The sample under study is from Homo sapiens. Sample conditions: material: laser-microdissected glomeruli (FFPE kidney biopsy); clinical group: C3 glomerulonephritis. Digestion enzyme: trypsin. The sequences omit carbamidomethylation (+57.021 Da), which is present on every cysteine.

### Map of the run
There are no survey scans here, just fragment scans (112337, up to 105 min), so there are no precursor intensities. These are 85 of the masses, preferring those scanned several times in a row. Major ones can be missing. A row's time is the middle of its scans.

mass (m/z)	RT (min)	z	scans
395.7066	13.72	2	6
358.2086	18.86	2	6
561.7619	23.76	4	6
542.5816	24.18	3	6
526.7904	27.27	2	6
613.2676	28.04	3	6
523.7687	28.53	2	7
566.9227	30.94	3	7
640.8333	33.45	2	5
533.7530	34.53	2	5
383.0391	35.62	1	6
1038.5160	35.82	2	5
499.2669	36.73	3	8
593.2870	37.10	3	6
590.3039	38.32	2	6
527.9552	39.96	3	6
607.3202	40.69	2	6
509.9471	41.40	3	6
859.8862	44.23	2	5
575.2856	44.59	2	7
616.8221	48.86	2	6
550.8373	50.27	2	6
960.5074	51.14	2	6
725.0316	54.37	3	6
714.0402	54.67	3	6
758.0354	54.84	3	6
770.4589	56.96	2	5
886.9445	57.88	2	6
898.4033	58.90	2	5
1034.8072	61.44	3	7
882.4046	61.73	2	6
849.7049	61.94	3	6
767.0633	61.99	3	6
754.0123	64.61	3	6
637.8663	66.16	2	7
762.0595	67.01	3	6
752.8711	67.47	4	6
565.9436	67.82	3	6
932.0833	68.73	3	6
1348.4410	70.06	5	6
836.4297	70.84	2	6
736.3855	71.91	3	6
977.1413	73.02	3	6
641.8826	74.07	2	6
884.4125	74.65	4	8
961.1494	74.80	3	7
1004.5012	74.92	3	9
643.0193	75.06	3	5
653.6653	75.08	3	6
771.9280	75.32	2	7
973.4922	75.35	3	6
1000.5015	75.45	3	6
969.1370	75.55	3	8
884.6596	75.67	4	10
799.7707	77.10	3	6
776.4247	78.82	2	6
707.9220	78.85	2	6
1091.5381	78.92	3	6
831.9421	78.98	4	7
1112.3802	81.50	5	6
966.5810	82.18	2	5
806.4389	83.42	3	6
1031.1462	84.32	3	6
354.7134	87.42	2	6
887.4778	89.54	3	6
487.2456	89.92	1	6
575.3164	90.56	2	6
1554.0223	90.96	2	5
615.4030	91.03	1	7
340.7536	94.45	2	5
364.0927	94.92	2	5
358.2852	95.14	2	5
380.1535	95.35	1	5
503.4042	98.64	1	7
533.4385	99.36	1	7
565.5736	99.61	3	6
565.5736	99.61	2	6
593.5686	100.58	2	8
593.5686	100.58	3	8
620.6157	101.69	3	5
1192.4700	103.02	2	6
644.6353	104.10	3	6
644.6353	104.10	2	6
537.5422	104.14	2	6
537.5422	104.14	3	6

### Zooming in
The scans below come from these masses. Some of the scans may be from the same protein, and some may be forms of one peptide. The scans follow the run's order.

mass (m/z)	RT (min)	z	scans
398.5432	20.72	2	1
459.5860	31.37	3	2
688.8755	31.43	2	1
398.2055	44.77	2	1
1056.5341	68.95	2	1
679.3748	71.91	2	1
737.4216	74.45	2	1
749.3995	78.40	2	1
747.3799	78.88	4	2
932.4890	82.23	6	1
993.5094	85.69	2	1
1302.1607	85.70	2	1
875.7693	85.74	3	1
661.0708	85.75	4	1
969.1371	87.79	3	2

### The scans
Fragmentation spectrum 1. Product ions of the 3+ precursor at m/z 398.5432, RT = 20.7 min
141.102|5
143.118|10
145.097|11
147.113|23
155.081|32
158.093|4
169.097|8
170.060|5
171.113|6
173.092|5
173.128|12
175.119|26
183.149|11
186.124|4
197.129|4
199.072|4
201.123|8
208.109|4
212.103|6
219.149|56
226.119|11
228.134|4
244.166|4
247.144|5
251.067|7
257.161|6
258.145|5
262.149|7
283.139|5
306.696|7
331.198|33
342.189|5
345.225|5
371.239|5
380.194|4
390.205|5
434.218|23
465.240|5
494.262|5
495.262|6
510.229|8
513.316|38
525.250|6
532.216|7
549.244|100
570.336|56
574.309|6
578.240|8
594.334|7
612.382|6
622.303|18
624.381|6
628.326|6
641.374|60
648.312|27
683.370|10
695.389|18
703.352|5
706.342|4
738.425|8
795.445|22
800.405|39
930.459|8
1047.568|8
Candidate peptides: {"FVQLKN[+0.9840]NSDK": "20%", "FVQLKNN[+0.9840]SDK": "20%"}
Source protein: Lamin-B2 (LMNB2, Q03252), if the peptide is right
Peaks accounted for, assuming the first: 219.149 -> a2, 147.113 -> y1, 578.240 -> y5, 930.459 -> y8-NH3, 465.240 -> y8-H2O++, 247.144 -> b2, 706.342 -> y6

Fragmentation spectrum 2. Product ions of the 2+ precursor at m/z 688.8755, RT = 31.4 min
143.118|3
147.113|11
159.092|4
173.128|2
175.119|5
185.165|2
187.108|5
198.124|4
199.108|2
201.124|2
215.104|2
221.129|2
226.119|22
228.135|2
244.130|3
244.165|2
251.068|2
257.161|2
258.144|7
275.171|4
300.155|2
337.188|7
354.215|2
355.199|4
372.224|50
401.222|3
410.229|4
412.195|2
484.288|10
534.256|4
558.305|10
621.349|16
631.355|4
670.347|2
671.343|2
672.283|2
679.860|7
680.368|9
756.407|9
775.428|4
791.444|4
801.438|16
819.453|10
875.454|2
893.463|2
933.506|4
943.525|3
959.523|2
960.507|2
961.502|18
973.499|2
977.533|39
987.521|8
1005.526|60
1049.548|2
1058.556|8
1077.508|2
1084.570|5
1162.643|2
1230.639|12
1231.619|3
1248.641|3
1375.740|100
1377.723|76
Candidate peptides: {"DVLRHPTWPQK": "99%"}
Source protein: Collagen alpha-1(XVIII) chain (COL18A1, P39060)
Peaks accounted for: 1005.526 -> b8, 372.224 -> y3, 977.533 -> a8, 226.119 -> int. PQ, 801.438 -> b7-H2O, 621.349 -> b5, 1230.639 -> b10, 147.113 -> y1, 558.305 -> y4, 484.288 -> b4, 819.453 -> b7, 756.407 -> y6, 680.368 -> precursor-NH3++, 987.521 -> b8-H2O, 258.144 -> y2-NH3, 679.860 -> precursor-H2O++, 187.108 -> a2, 1084.570 -> b9-H2O, 275.171 -> y2, 198.124 -> int. PQ-CO, 159.092 -> immonium W, 410.229 -> b7++, 631.355 -> y10++, 355.199 -> y3-NH3, 401.222 -> b7-H2O++, 354.215 -> y3-H2O, 257.161 -> y2-H2O, 1049.548 -> y8, 1162.643 -> y9, 412.195 -> int. WPQ, 875.454 -> y7-H2O, 199.108 -> int. PT, 893.463 -> y7, 215.104 -> b2

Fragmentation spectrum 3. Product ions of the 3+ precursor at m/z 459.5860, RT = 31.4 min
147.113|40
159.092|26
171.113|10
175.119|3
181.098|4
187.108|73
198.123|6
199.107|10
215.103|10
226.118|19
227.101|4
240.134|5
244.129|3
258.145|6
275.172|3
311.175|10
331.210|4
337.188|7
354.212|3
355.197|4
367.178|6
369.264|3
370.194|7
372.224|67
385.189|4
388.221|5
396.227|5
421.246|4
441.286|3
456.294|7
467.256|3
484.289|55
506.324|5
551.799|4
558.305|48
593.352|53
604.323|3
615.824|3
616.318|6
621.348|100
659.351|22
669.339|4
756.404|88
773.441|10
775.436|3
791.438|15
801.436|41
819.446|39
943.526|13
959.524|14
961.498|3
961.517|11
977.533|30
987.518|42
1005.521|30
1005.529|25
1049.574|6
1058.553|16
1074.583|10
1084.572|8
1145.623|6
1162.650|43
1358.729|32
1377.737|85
Same neutral mass as scan 2, in a different charge state and at about the same time. Recurring here: that scan's b7, b8, y1, y2, y3, y4, y6 and y9.
Candidate peptides: {"DVLRHPTWPQK": "99%"}
Source protein: Collagen alpha-1(XVIII) chain (COL18A1, P39060)
Peaks accounted for: 621.348 -> b5, 756.404 -> y6, 187.108 -> a2, 372.224 -> y3, 484.289 -> b4, 593.352 -> a5, 558.305 -> y4, 1162.650 -> y9, 987.518 -> b8-H2O, 801.436 -> b7-H2O, 147.113 -> y1, 819.446 -> b7, 977.533 -> a8, 159.092 -> immonium W, 1005.529 -> b8, 659.351 -> y5, 226.118 -> int. PQ, 199.107 -> int. PT, 171.113 -> int. PT-CO, 311.175 -> b5++, 215.103 -> b2, 1084.572 -> b9-H2O, 456.294 -> a4, 370.194 -> y6-NH3++, 258.145 -> y2-NH3, 1145.623 -> y9-NH3, 367.178 -> int. PTW-H2O, 198.123 -> int. PQ-CO, 1049.574 -> y8, 506.324 -> int. VLRH, 388.221 -> y9+++, 385.189 -> int. PTW, 181.098 -> int. PT-H2O, 355.197 -> y3-NH3, 421.246 -> y10+++, 551.799 -> b9++, 369.264 -> int. VLR, 604.323 -> b5-NH3, 615.824 -> b10++, 467.256 -> b4-NH3, 275.172 -> y2, 354.212 -> y3-H2O

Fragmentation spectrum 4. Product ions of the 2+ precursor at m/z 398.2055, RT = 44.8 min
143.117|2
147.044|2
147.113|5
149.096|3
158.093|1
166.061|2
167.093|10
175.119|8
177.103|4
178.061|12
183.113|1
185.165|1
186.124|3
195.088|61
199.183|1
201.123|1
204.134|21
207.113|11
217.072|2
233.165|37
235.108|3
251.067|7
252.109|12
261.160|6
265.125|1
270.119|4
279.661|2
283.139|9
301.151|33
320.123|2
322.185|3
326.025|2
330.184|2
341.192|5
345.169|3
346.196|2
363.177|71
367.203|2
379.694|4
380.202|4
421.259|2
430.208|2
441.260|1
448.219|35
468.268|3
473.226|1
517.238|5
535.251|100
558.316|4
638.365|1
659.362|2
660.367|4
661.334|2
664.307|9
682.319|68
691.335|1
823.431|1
Candidate peptides: {"IFSFD[-18.0106]GK": "90%"}
Source protein: Collagen alpha-1(XVIII) chain (COL18A1, P39060)
Peaks accounted for: 535.251 -> y5, 682.319 -> y6, 233.165 -> a2, 448.219 -> y4, 301.151 -> y3, 204.134 -> y2, 207.113 -> int. FS-CO, 664.307 -> y6-H2O, 283.139 -> y3-H2O, 261.160 -> b2, 517.238 -> y5-H2O, 147.113 -> y1, 235.108 -> int. FS, 186.124 -> y2-H2O, 430.208 -> y4-H2O, 330.184 -> b3-H2O

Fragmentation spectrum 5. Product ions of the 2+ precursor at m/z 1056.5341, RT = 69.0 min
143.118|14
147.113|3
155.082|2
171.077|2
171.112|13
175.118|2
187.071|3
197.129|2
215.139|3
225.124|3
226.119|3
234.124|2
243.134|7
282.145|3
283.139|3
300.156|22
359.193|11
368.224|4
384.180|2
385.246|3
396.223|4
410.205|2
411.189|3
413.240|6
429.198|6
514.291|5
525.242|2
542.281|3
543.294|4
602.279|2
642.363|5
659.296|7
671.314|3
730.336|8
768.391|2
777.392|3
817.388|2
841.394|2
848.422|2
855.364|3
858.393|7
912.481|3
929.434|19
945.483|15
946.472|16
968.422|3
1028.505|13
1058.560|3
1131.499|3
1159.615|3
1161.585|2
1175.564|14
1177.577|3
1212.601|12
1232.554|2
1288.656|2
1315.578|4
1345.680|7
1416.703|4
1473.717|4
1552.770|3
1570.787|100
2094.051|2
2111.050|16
Candidate peptides: {"GLELEPGAGLFVAQAGGADPDK": "99%"}
Source protein: Collagen alpha-1(XVIII) chain (COL18A1, P39060)
Peaks accounted for: 1570.787 -> y17, 300.156 -> b3, 929.434 -> y10, 1175.564 -> y12, 143.118 -> a2, 171.112 -> b2, 1028.505 -> y11, 359.193 -> y3, 730.336 -> y8, 1345.680 -> y14, 243.134 -> int. LE, 659.296 -> y7, 858.393 -> y9, 413.240 -> b4, 514.291 -> a5, 1416.703 -> y15, 396.223 -> int. PGAGL, 543.294 -> int. PGAGLF, 1473.717 -> y16, 283.139 -> int. PGAG, 147.113 -> y1, 777.392 -> y17-NH3++, 385.246 -> a4, 542.281 -> b5, 187.071 -> int. AD, 282.145 -> b3-H2O, 215.139 -> int. LE-CO, 225.124 -> int. LE-H2O, 1552.770 -> y17-H2O, 226.119 -> int. PGA, 155.082 -> int. PG, 602.279 -> y6, 1288.656 -> y13
Probably co-isolated: NFPPSQDASGDLYTTSSQLTLPATQCLAGK, charge 3, m/z 1056.84; its peaks: 671.314 -> b6, 945.483 -> y9, 1058.560 -> y10, 1159.615 -> y11

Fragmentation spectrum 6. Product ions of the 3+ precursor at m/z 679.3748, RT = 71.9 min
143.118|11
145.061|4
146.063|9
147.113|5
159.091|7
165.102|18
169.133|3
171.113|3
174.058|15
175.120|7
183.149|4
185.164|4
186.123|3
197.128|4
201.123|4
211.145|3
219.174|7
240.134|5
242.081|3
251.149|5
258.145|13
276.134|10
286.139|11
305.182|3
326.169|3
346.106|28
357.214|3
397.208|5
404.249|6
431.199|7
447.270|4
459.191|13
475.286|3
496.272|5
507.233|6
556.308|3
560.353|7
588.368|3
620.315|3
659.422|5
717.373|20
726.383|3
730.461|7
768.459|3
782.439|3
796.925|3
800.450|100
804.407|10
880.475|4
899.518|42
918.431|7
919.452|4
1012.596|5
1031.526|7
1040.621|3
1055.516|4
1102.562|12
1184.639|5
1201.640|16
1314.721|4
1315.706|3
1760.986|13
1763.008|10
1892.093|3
Candidate peptides: {"FQPVLHLVALNSPLSGGMR": "99%"}
Source protein: Collagen alpha-1(XVIII) chain (COL18A1, P39060)
Peaks accounted for: 800.450 -> b15-NH3++, 717.373 -> y7, 1201.640 -> y12, 1760.986 -> y17, 258.145 -> int. LSG, 1102.562 -> y11, 276.134 -> b2, 804.407 -> y8, 918.431 -> y9, 560.353 -> int. PVLHL, 1031.526 -> y10, 175.120 -> y1, 507.233 -> y5, 659.422 -> int. PVLHLV, 240.134 -> int. LSG-H2O, 447.270 -> int. PVLH, 1314.721 -> y13, 620.315 -> y6, 726.383 -> y14++

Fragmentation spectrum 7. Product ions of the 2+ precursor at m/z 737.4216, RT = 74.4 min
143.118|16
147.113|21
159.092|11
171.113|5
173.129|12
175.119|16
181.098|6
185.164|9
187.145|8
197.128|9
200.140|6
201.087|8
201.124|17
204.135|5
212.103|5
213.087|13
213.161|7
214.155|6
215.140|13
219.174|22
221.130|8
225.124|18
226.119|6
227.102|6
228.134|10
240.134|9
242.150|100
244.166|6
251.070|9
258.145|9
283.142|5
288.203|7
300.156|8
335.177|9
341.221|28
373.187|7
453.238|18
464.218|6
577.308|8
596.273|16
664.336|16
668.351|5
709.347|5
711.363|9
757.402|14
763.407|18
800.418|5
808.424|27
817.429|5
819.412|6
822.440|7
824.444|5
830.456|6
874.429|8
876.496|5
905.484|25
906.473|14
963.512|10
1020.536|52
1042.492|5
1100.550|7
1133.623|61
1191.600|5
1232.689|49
Candidate peptides: {"IQVLGSLVSLEMGK": "99%"}
Source protein: Alpha-aminoadipic semialdehyde dehydrogenase (ALDH7A1, P49419)
Peaks accounted for: 242.150 -> b2, 1133.623 -> y11, 1020.536 -> y10, 1232.689 -> y12, 341.221 -> b3, 147.113 -> y1, 225.124 -> b2-NH3, 763.407 -> y7, 201.124 -> int. SL, 143.118 -> int. LG-CO, 664.336 -> y6, 173.129 -> int. SL-CO, 963.512 -> y9, 228.134 -> int. QV, 185.164 -> int. VL-CO, 258.145 -> int. LGS, 240.134 -> int. LGS-H2O, 335.177 -> y3, 577.308 -> y5, 213.161 -> int. VL, 200.140 -> int. QV-CO, 464.218 -> y4, 214.155 -> a2, 204.135 -> y2, 876.496 -> y8, 171.113 -> int. LG

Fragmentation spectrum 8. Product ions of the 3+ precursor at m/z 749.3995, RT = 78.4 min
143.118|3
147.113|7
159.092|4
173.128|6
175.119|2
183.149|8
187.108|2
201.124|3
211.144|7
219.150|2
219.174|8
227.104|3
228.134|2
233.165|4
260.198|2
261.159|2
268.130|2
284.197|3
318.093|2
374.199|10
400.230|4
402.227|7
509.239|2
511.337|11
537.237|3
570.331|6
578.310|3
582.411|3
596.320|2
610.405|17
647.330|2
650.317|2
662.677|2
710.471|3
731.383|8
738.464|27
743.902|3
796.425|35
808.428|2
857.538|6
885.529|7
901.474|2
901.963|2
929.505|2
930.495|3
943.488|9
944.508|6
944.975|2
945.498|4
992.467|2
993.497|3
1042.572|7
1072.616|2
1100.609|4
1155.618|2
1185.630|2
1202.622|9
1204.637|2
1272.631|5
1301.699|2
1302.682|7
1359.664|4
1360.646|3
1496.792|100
Candidate peptides: {"LFPSWEALFSGSEGPLKPGAR": "90%"}
Source protein: Collagen alpha-1(XVIII) chain (COL18A1, P39060)
Peaks accounted for: 738.464 -> y7, 1302.682 -> y13, 159.092 -> immonium W, 400.230 -> y4, 233.165 -> a2, 993.497 -> y19++, 578.310 -> y12++, 743.902 -> y15++, 261.159 -> b2, 808.428 -> y16++, 175.119 -> y1, 1155.618 -> y12, 662.677 -> y19+++, 944.975 -> y18++, 901.474 -> y17++

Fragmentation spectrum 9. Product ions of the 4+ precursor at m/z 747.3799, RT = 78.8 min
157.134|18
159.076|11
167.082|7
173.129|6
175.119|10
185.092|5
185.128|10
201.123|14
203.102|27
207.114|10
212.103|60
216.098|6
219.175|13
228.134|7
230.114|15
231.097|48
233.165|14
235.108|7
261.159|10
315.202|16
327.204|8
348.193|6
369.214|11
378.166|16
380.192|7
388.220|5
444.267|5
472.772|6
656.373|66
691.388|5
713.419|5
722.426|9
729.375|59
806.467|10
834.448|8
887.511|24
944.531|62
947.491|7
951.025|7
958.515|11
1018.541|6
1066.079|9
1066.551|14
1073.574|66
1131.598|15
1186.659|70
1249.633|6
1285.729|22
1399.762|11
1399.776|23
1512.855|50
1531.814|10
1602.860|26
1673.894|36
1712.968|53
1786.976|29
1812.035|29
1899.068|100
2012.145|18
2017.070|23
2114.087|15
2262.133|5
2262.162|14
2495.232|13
Candidate peptides: {"TEFLSFMNTELAAFTKNQK[+14.0157]DPGVLDR": "20%", "TEFLSFMNTELAAFTK[+14.0157]NQKDPGVLDR": "20%"}
Source protein: Protein S100-A11 (S100A11, P31949), if the peptide is right
Peaks accounted for, assuming the first: 656.373 -> y6, 231.097 -> b2, 1673.894 -> y15, 1786.976 -> y16, 203.102 -> a2, 1602.860 -> y14, 2017.070 -> y18, 378.166 -> b3, 2114.087 -> y19-NH3, 2262.162 -> y20, 958.515 -> y17++, 175.119 -> y1, 1531.814 -> y13, 348.193 -> int. FLS

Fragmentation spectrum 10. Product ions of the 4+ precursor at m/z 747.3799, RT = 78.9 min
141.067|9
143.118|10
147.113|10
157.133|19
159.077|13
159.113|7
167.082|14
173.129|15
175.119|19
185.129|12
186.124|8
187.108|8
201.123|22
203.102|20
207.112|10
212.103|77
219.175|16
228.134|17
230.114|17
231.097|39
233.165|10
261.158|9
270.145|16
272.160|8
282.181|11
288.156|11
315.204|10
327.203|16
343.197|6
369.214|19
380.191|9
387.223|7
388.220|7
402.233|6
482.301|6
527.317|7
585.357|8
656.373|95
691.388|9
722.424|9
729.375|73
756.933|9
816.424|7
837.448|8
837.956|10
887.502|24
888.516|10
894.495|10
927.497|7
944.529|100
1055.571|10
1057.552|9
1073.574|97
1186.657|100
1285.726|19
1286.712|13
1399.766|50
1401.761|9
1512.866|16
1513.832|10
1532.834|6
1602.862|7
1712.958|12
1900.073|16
Candidate peptides: {"TEFLSFMNTELAAFTK[+14.0157]NQKDPGVLDR": "20%", "TEFLSFMNTELAAFTKNQK[+14.0157]DPGVLDR": "15%"}
Source protein: Protein S100-A11 (S100A11, P31949), if the peptide is right
Peaks accounted for, assuming the first: 656.373 -> y6, 231.097 -> b2, 203.102 -> a2, 175.119 -> y1, 837.956 -> y15++ 13C, 1057.552 -> y19-NH3++, 837.448 -> y15++, 1602.862 -> y14

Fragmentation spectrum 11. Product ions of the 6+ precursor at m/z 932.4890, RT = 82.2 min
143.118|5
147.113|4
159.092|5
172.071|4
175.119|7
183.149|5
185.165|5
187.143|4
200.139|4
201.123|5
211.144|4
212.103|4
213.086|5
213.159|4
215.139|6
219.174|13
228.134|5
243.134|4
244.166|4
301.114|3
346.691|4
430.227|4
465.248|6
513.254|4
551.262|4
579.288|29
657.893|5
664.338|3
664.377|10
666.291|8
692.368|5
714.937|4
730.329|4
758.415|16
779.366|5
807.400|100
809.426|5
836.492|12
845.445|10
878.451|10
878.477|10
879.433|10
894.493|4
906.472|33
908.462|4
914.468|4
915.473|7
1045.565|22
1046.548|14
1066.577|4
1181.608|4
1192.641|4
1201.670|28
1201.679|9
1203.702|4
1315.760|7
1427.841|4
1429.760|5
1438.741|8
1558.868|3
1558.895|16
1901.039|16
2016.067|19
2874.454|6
Candidate peptides: no peptide assigned

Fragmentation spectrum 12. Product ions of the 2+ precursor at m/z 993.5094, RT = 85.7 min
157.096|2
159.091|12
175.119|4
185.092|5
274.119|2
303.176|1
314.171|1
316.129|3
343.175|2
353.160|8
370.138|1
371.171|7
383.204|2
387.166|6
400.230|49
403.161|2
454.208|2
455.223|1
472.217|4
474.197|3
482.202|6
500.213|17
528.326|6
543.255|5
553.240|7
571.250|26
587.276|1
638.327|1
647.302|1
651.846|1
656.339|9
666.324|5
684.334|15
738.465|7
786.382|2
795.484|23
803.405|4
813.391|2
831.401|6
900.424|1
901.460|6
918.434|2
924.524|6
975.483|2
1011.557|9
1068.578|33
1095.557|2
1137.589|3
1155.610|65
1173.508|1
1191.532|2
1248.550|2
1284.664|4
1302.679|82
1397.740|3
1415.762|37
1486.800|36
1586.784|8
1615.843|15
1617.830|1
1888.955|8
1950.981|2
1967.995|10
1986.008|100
Compared with scan 8, this peptide measures about 260.17 Da lighter. The peaks in common include that scan's y1, y4, y7, y12, y13 and y17++.
Candidate peptides: {"PSWEALFSGSEGPLKPGAR": "99%"}
Source protein: Collagen alpha-1(XVIII) chain (COL18A1, P39060)
Peaks accounted for: 1986.008 -> precursor, 1302.679 -> y13, 1155.610 -> y12, 400.230 -> y4, 1415.762 -> y14, 1486.800 -> y15, 1068.578 -> y11, 571.250 -> b5, 795.484 -> y8, 500.213 -> b4, 684.334 -> b6, 1615.843 -> y16, 159.091 -> immonium W, 1011.557 -> y10, 656.339 -> a6, 353.160 -> b3-H2O, 1888.955 -> y18, 1586.784 -> b15, 371.171 -> b3, 553.240 -> b5-H2O, 738.465 -> y7, 901.460 -> y17++, 924.524 -> y9, 528.326 -> y5, 831.401 -> b7, 387.166 -> int. WEA, 482.202 -> b4-H2O, 666.324 -> b6-H2O, 185.092 -> b2, 543.255 -> a5, 175.119 -> y1, 803.405 -> a7, 1284.664 -> y13-H2O, 472.217 -> a4, 316.129 -> int. WE, 1397.740 -> y14-H2O, 474.197 -> int. SWEA, 274.119 -> int. SW, 918.434 -> b8, 813.391 -> b7-H2O, 403.161 -> int. SWE, 1191.532 -> b11, 343.175 -> a3, 383.204 -> y4-NH3, 157.096 -> a2, 1248.550 -> b12, 303.176 -> y3, 900.424 -> b8-H2O, 651.846 -> y13++, 314.171 -> int. EAL

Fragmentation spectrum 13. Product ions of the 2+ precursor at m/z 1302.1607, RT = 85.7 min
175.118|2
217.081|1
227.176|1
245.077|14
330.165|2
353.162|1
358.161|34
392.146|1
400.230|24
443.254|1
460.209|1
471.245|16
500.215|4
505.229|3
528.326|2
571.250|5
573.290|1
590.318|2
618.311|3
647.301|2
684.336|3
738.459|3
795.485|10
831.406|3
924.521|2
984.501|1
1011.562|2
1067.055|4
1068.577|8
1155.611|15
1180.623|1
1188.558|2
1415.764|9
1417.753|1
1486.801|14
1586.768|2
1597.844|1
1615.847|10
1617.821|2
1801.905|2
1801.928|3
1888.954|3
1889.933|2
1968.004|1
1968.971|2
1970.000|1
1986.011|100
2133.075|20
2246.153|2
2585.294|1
Compared with scan 8, this peptide measures about 357.13 Da heavier. The peaks in common include that scan's y1, y4, y7 and y12.
Candidate peptides: {"DELLFPSWEALFSGSEGPLKPGAR": "99%"}
Source protein: Collagen alpha-1(XVIII) chain (COL18A1, P39060)
Peaks accounted for: 1986.011 -> y19, 358.161 -> b3, 400.230 -> y4, 2133.075 -> y20, 471.245 -> b4, 1155.611 -> y12, 1486.801 -> y15, 245.077 -> b2, 795.485 -> y8, 1615.847 -> y16, 1415.764 -> y14, 1068.577 -> y11, 571.250 -> int. PSWEA, 500.215 -> int. PSWE, 1801.928 -> y17, 684.336 -> int. PSWEAL, 618.311 -> b5, 738.459 -> y7, 1888.954 -> y18, 1011.562 -> y10, 528.326 -> y5, 2246.153 -> y21, 924.521 -> y9, 175.118 -> y1, 1188.558 -> b10, 1968.971 -> y19-NH3, 330.165 -> a3, 590.318 -> a5, 1597.844 -> y16-H2O, 984.501 -> y19-H2O++, 217.081 -> a2, 227.176 -> int. LL, 1968.004 -> y19-H2O

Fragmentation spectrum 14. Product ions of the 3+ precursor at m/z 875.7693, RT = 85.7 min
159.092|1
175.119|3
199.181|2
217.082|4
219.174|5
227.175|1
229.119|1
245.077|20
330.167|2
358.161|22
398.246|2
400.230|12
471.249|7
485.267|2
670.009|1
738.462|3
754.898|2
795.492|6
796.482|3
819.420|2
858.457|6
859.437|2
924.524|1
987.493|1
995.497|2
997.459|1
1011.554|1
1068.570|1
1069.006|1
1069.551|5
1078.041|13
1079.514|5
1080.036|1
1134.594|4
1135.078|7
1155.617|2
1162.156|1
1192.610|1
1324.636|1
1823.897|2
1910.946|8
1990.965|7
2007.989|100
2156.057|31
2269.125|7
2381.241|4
Candidate peptides: unidentified

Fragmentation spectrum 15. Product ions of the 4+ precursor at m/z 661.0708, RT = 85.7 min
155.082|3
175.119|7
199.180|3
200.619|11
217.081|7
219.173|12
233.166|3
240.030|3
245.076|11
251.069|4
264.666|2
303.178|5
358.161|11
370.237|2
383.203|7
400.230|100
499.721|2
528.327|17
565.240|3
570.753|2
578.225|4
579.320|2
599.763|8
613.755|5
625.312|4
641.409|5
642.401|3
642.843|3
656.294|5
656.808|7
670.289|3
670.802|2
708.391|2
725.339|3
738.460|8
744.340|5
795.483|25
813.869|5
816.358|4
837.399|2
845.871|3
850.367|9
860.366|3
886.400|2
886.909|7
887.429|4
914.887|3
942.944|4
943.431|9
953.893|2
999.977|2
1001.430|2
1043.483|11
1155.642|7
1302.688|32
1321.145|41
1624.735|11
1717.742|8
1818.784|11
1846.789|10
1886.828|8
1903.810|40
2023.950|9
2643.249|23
Against scan 13, the neutral mass is about 37.95 Da heavier. Shared peaks include scan 13's b2, b3, y1, y4, y5, y7 and y8. Moved by the same mass: scan 13's y19 to 2023.950.
Candidate peptides: {"DELLFPSWEALFSGSEGPLKPGAR with a calcium ion in place of two protons (+37.947 Da) (unlocalised)": "90%"}
Source protein: Collagen alpha-1(XVIII) chain (COL18A1, P39060)
Peaks accounted for: 400.230 -> y4, 1903.810 -> b17, 1302.688 -> y13, 795.483 -> y8, 528.327 -> y5, 1818.784 -> a16, 245.076 -> b2, 200.619 -> y4++, 358.161 -> b3, 1846.789 -> b16, 2023.950 -> y19, 1717.742 -> b15, 738.460 -> y7, 175.119 -> y1, 217.081 -> a2, 656.808 -> precursor-NH3++++, 383.203 -> y4-NH3, 641.409 -> y6, 303.178 -> y3, 642.843 -> y13-H2O++, 155.082 -> int. GP, 264.666 -> y5++, 708.391 -> y14++

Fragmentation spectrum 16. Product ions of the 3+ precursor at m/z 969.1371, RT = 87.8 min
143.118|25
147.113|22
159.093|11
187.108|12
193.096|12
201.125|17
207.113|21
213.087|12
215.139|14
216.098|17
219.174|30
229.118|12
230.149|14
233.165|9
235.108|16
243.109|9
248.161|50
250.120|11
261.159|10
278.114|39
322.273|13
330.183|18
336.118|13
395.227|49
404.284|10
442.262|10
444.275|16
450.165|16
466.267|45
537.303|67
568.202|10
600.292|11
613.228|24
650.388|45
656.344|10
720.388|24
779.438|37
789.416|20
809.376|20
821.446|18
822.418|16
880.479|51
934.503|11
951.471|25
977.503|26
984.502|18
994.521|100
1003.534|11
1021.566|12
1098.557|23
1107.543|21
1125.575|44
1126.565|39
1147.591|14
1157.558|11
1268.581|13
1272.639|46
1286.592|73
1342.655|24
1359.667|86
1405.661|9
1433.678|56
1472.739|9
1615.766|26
Candidate peptides: {"DGYNYTLSK[+14.0157]TEFLSFMNTELAAFTK": "80%", "DGYNYTLSKTE[+14.0157]FLSFMNTELAAFTK": "5%"}
Source protein: Protein S100-A11 (S100A11, P31949)
Peaks accounted for, assuming the first: 994.521 -> y9, 1359.667 -> y12, 1286.592 -> b11, 537.303 -> y5, 1433.678 -> b12, 880.479 -> y8, 248.161 -> y2, 395.227 -> y3, 1272.639 -> y11, 650.388 -> y6, 466.267 -> y4, 1125.575 -> y10, 278.114 -> int. YN, 779.438 -> y7, 1615.766 -> b14-H2O, 977.503 -> y9-NH3, 1342.655 -> y12-NH3, 613.228 -> b5, 147.113 -> y1, 1107.543 -> y10-H2O, 207.113 -> int. SF-CO, 201.125 -> int. LS, 216.098 -> int. NT, 235.108 -> int. SF, 450.165 -> b4, 230.149 -> y2-H2O, 215.139 -> int. TL, 1268.581 -> b11-H2O, 336.118 -> b3, 1157.558 -> b10, 250.120 -> int. YN-CO, 261.159 -> int. FL, 1472.739 -> y13, 1405.661 -> a12, 233.165 -> int. FL-CO

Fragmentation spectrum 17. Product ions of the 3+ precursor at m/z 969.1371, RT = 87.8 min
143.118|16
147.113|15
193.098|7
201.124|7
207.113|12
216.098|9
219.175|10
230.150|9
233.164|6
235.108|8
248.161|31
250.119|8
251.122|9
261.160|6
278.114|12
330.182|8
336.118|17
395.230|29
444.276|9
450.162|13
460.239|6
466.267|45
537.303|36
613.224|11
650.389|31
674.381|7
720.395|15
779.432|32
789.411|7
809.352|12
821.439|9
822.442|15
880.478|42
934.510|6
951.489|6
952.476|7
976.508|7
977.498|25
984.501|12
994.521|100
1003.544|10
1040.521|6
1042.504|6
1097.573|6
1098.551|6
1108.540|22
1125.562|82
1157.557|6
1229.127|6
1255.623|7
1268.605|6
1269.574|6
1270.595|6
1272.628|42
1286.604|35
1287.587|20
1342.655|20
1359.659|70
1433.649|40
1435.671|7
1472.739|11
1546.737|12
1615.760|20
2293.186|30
Candidate peptides: {"DGYNYTLSK[+14.0157]TEFLSFMNTELAAFTK": "80%"}
Source protein: Protein S100-A11 (S100A11, P31949), if the peptide is right
Peaks accounted for: 994.521 -> y9, 1125.562 -> y10, 1359.659 -> y12, 466.267 -> y4, 1272.628 -> y11, 880.478 -> y8, 1433.649 -> b12, 537.303 -> y5, 1286.604 -> b11, 779.432 -> y7, 650.389 -> y6, 248.161 -> y2, 2293.186 -> y20, 395.230 -> y3, 977.498 -> y9-NH3, 1108.540 -> y10-NH3, 1615.760 -> b14-H2O, 336.118 -> b3, 147.113 -> y1, 450.162 -> b4, 207.113 -> int. SF-CO, 809.352 -> b7-H2O, 1546.737 -> b13, 278.114 -> int. YN, 1472.739 -> y13, 613.224 -> b5, 216.098 -> int. NT, 230.150 -> y2-H2O, 250.119 -> int. YN-CO, 235.108 -> int. SF, 201.124 -> int. LS, 976.508 -> y9-H2O, 1269.574 -> b11-NH3, 1157.557 -> b10, 460.239 -> int. SK[+14.0157]TE, 233.164 -> int. FL-CO, 261.160 -> int. FL

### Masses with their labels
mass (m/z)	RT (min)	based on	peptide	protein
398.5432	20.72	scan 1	FVQLKN[+0.9840]NSDK (only a guess)	LMNB2, if the peptide is right
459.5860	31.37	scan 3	DVLRHPTWPQK	COL18A1
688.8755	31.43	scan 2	DVLRHPTWPQK	COL18A1
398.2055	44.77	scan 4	IFSFD[-18.0106]GK	COL18A1
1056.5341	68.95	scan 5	GLELEPGAGLFVAQAGGADPDK	COL18A1
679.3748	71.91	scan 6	FQPVLHLVALNSPLSGGMR	COL18A1
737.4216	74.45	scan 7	IQVLGSLVSLEMGK	ALDH7A1
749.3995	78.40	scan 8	LFPSWEALFSGSEGPLKPGAR	COL18A1
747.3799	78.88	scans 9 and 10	TEFLSFMNTELAAFTKNQK[+14.0157]DPGVLDR (only a guess)	S100A11, if the peptide is right
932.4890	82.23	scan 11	unassigned	-
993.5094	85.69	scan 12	PSWEALFSGSEGPLKPGAR	COL18A1
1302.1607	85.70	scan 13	DELLFPSWEALFSGSEGPLKPGAR	COL18A1
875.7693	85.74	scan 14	unassigned	-
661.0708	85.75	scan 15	DELLFPSWEALFSGSEGPLKPGAR with a calcium ion in place of two protons (+37.947 Da); the site is not settled	COL18A1
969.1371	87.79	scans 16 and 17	DGYNYTLSK[+14.0157]TEFLSFMNTELAAFTK (uncertain)	S100A11, if the peptide is right

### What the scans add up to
- Scans 2, 3, 4, 5, 6, 8, 12, 13 and 15: 7 peptides of Collagen alpha-1(XVIII) chain (COL18A1, P39060). These scans cover residues 609-630, 1577-1595 and 1647-1688 of its 1754 residues.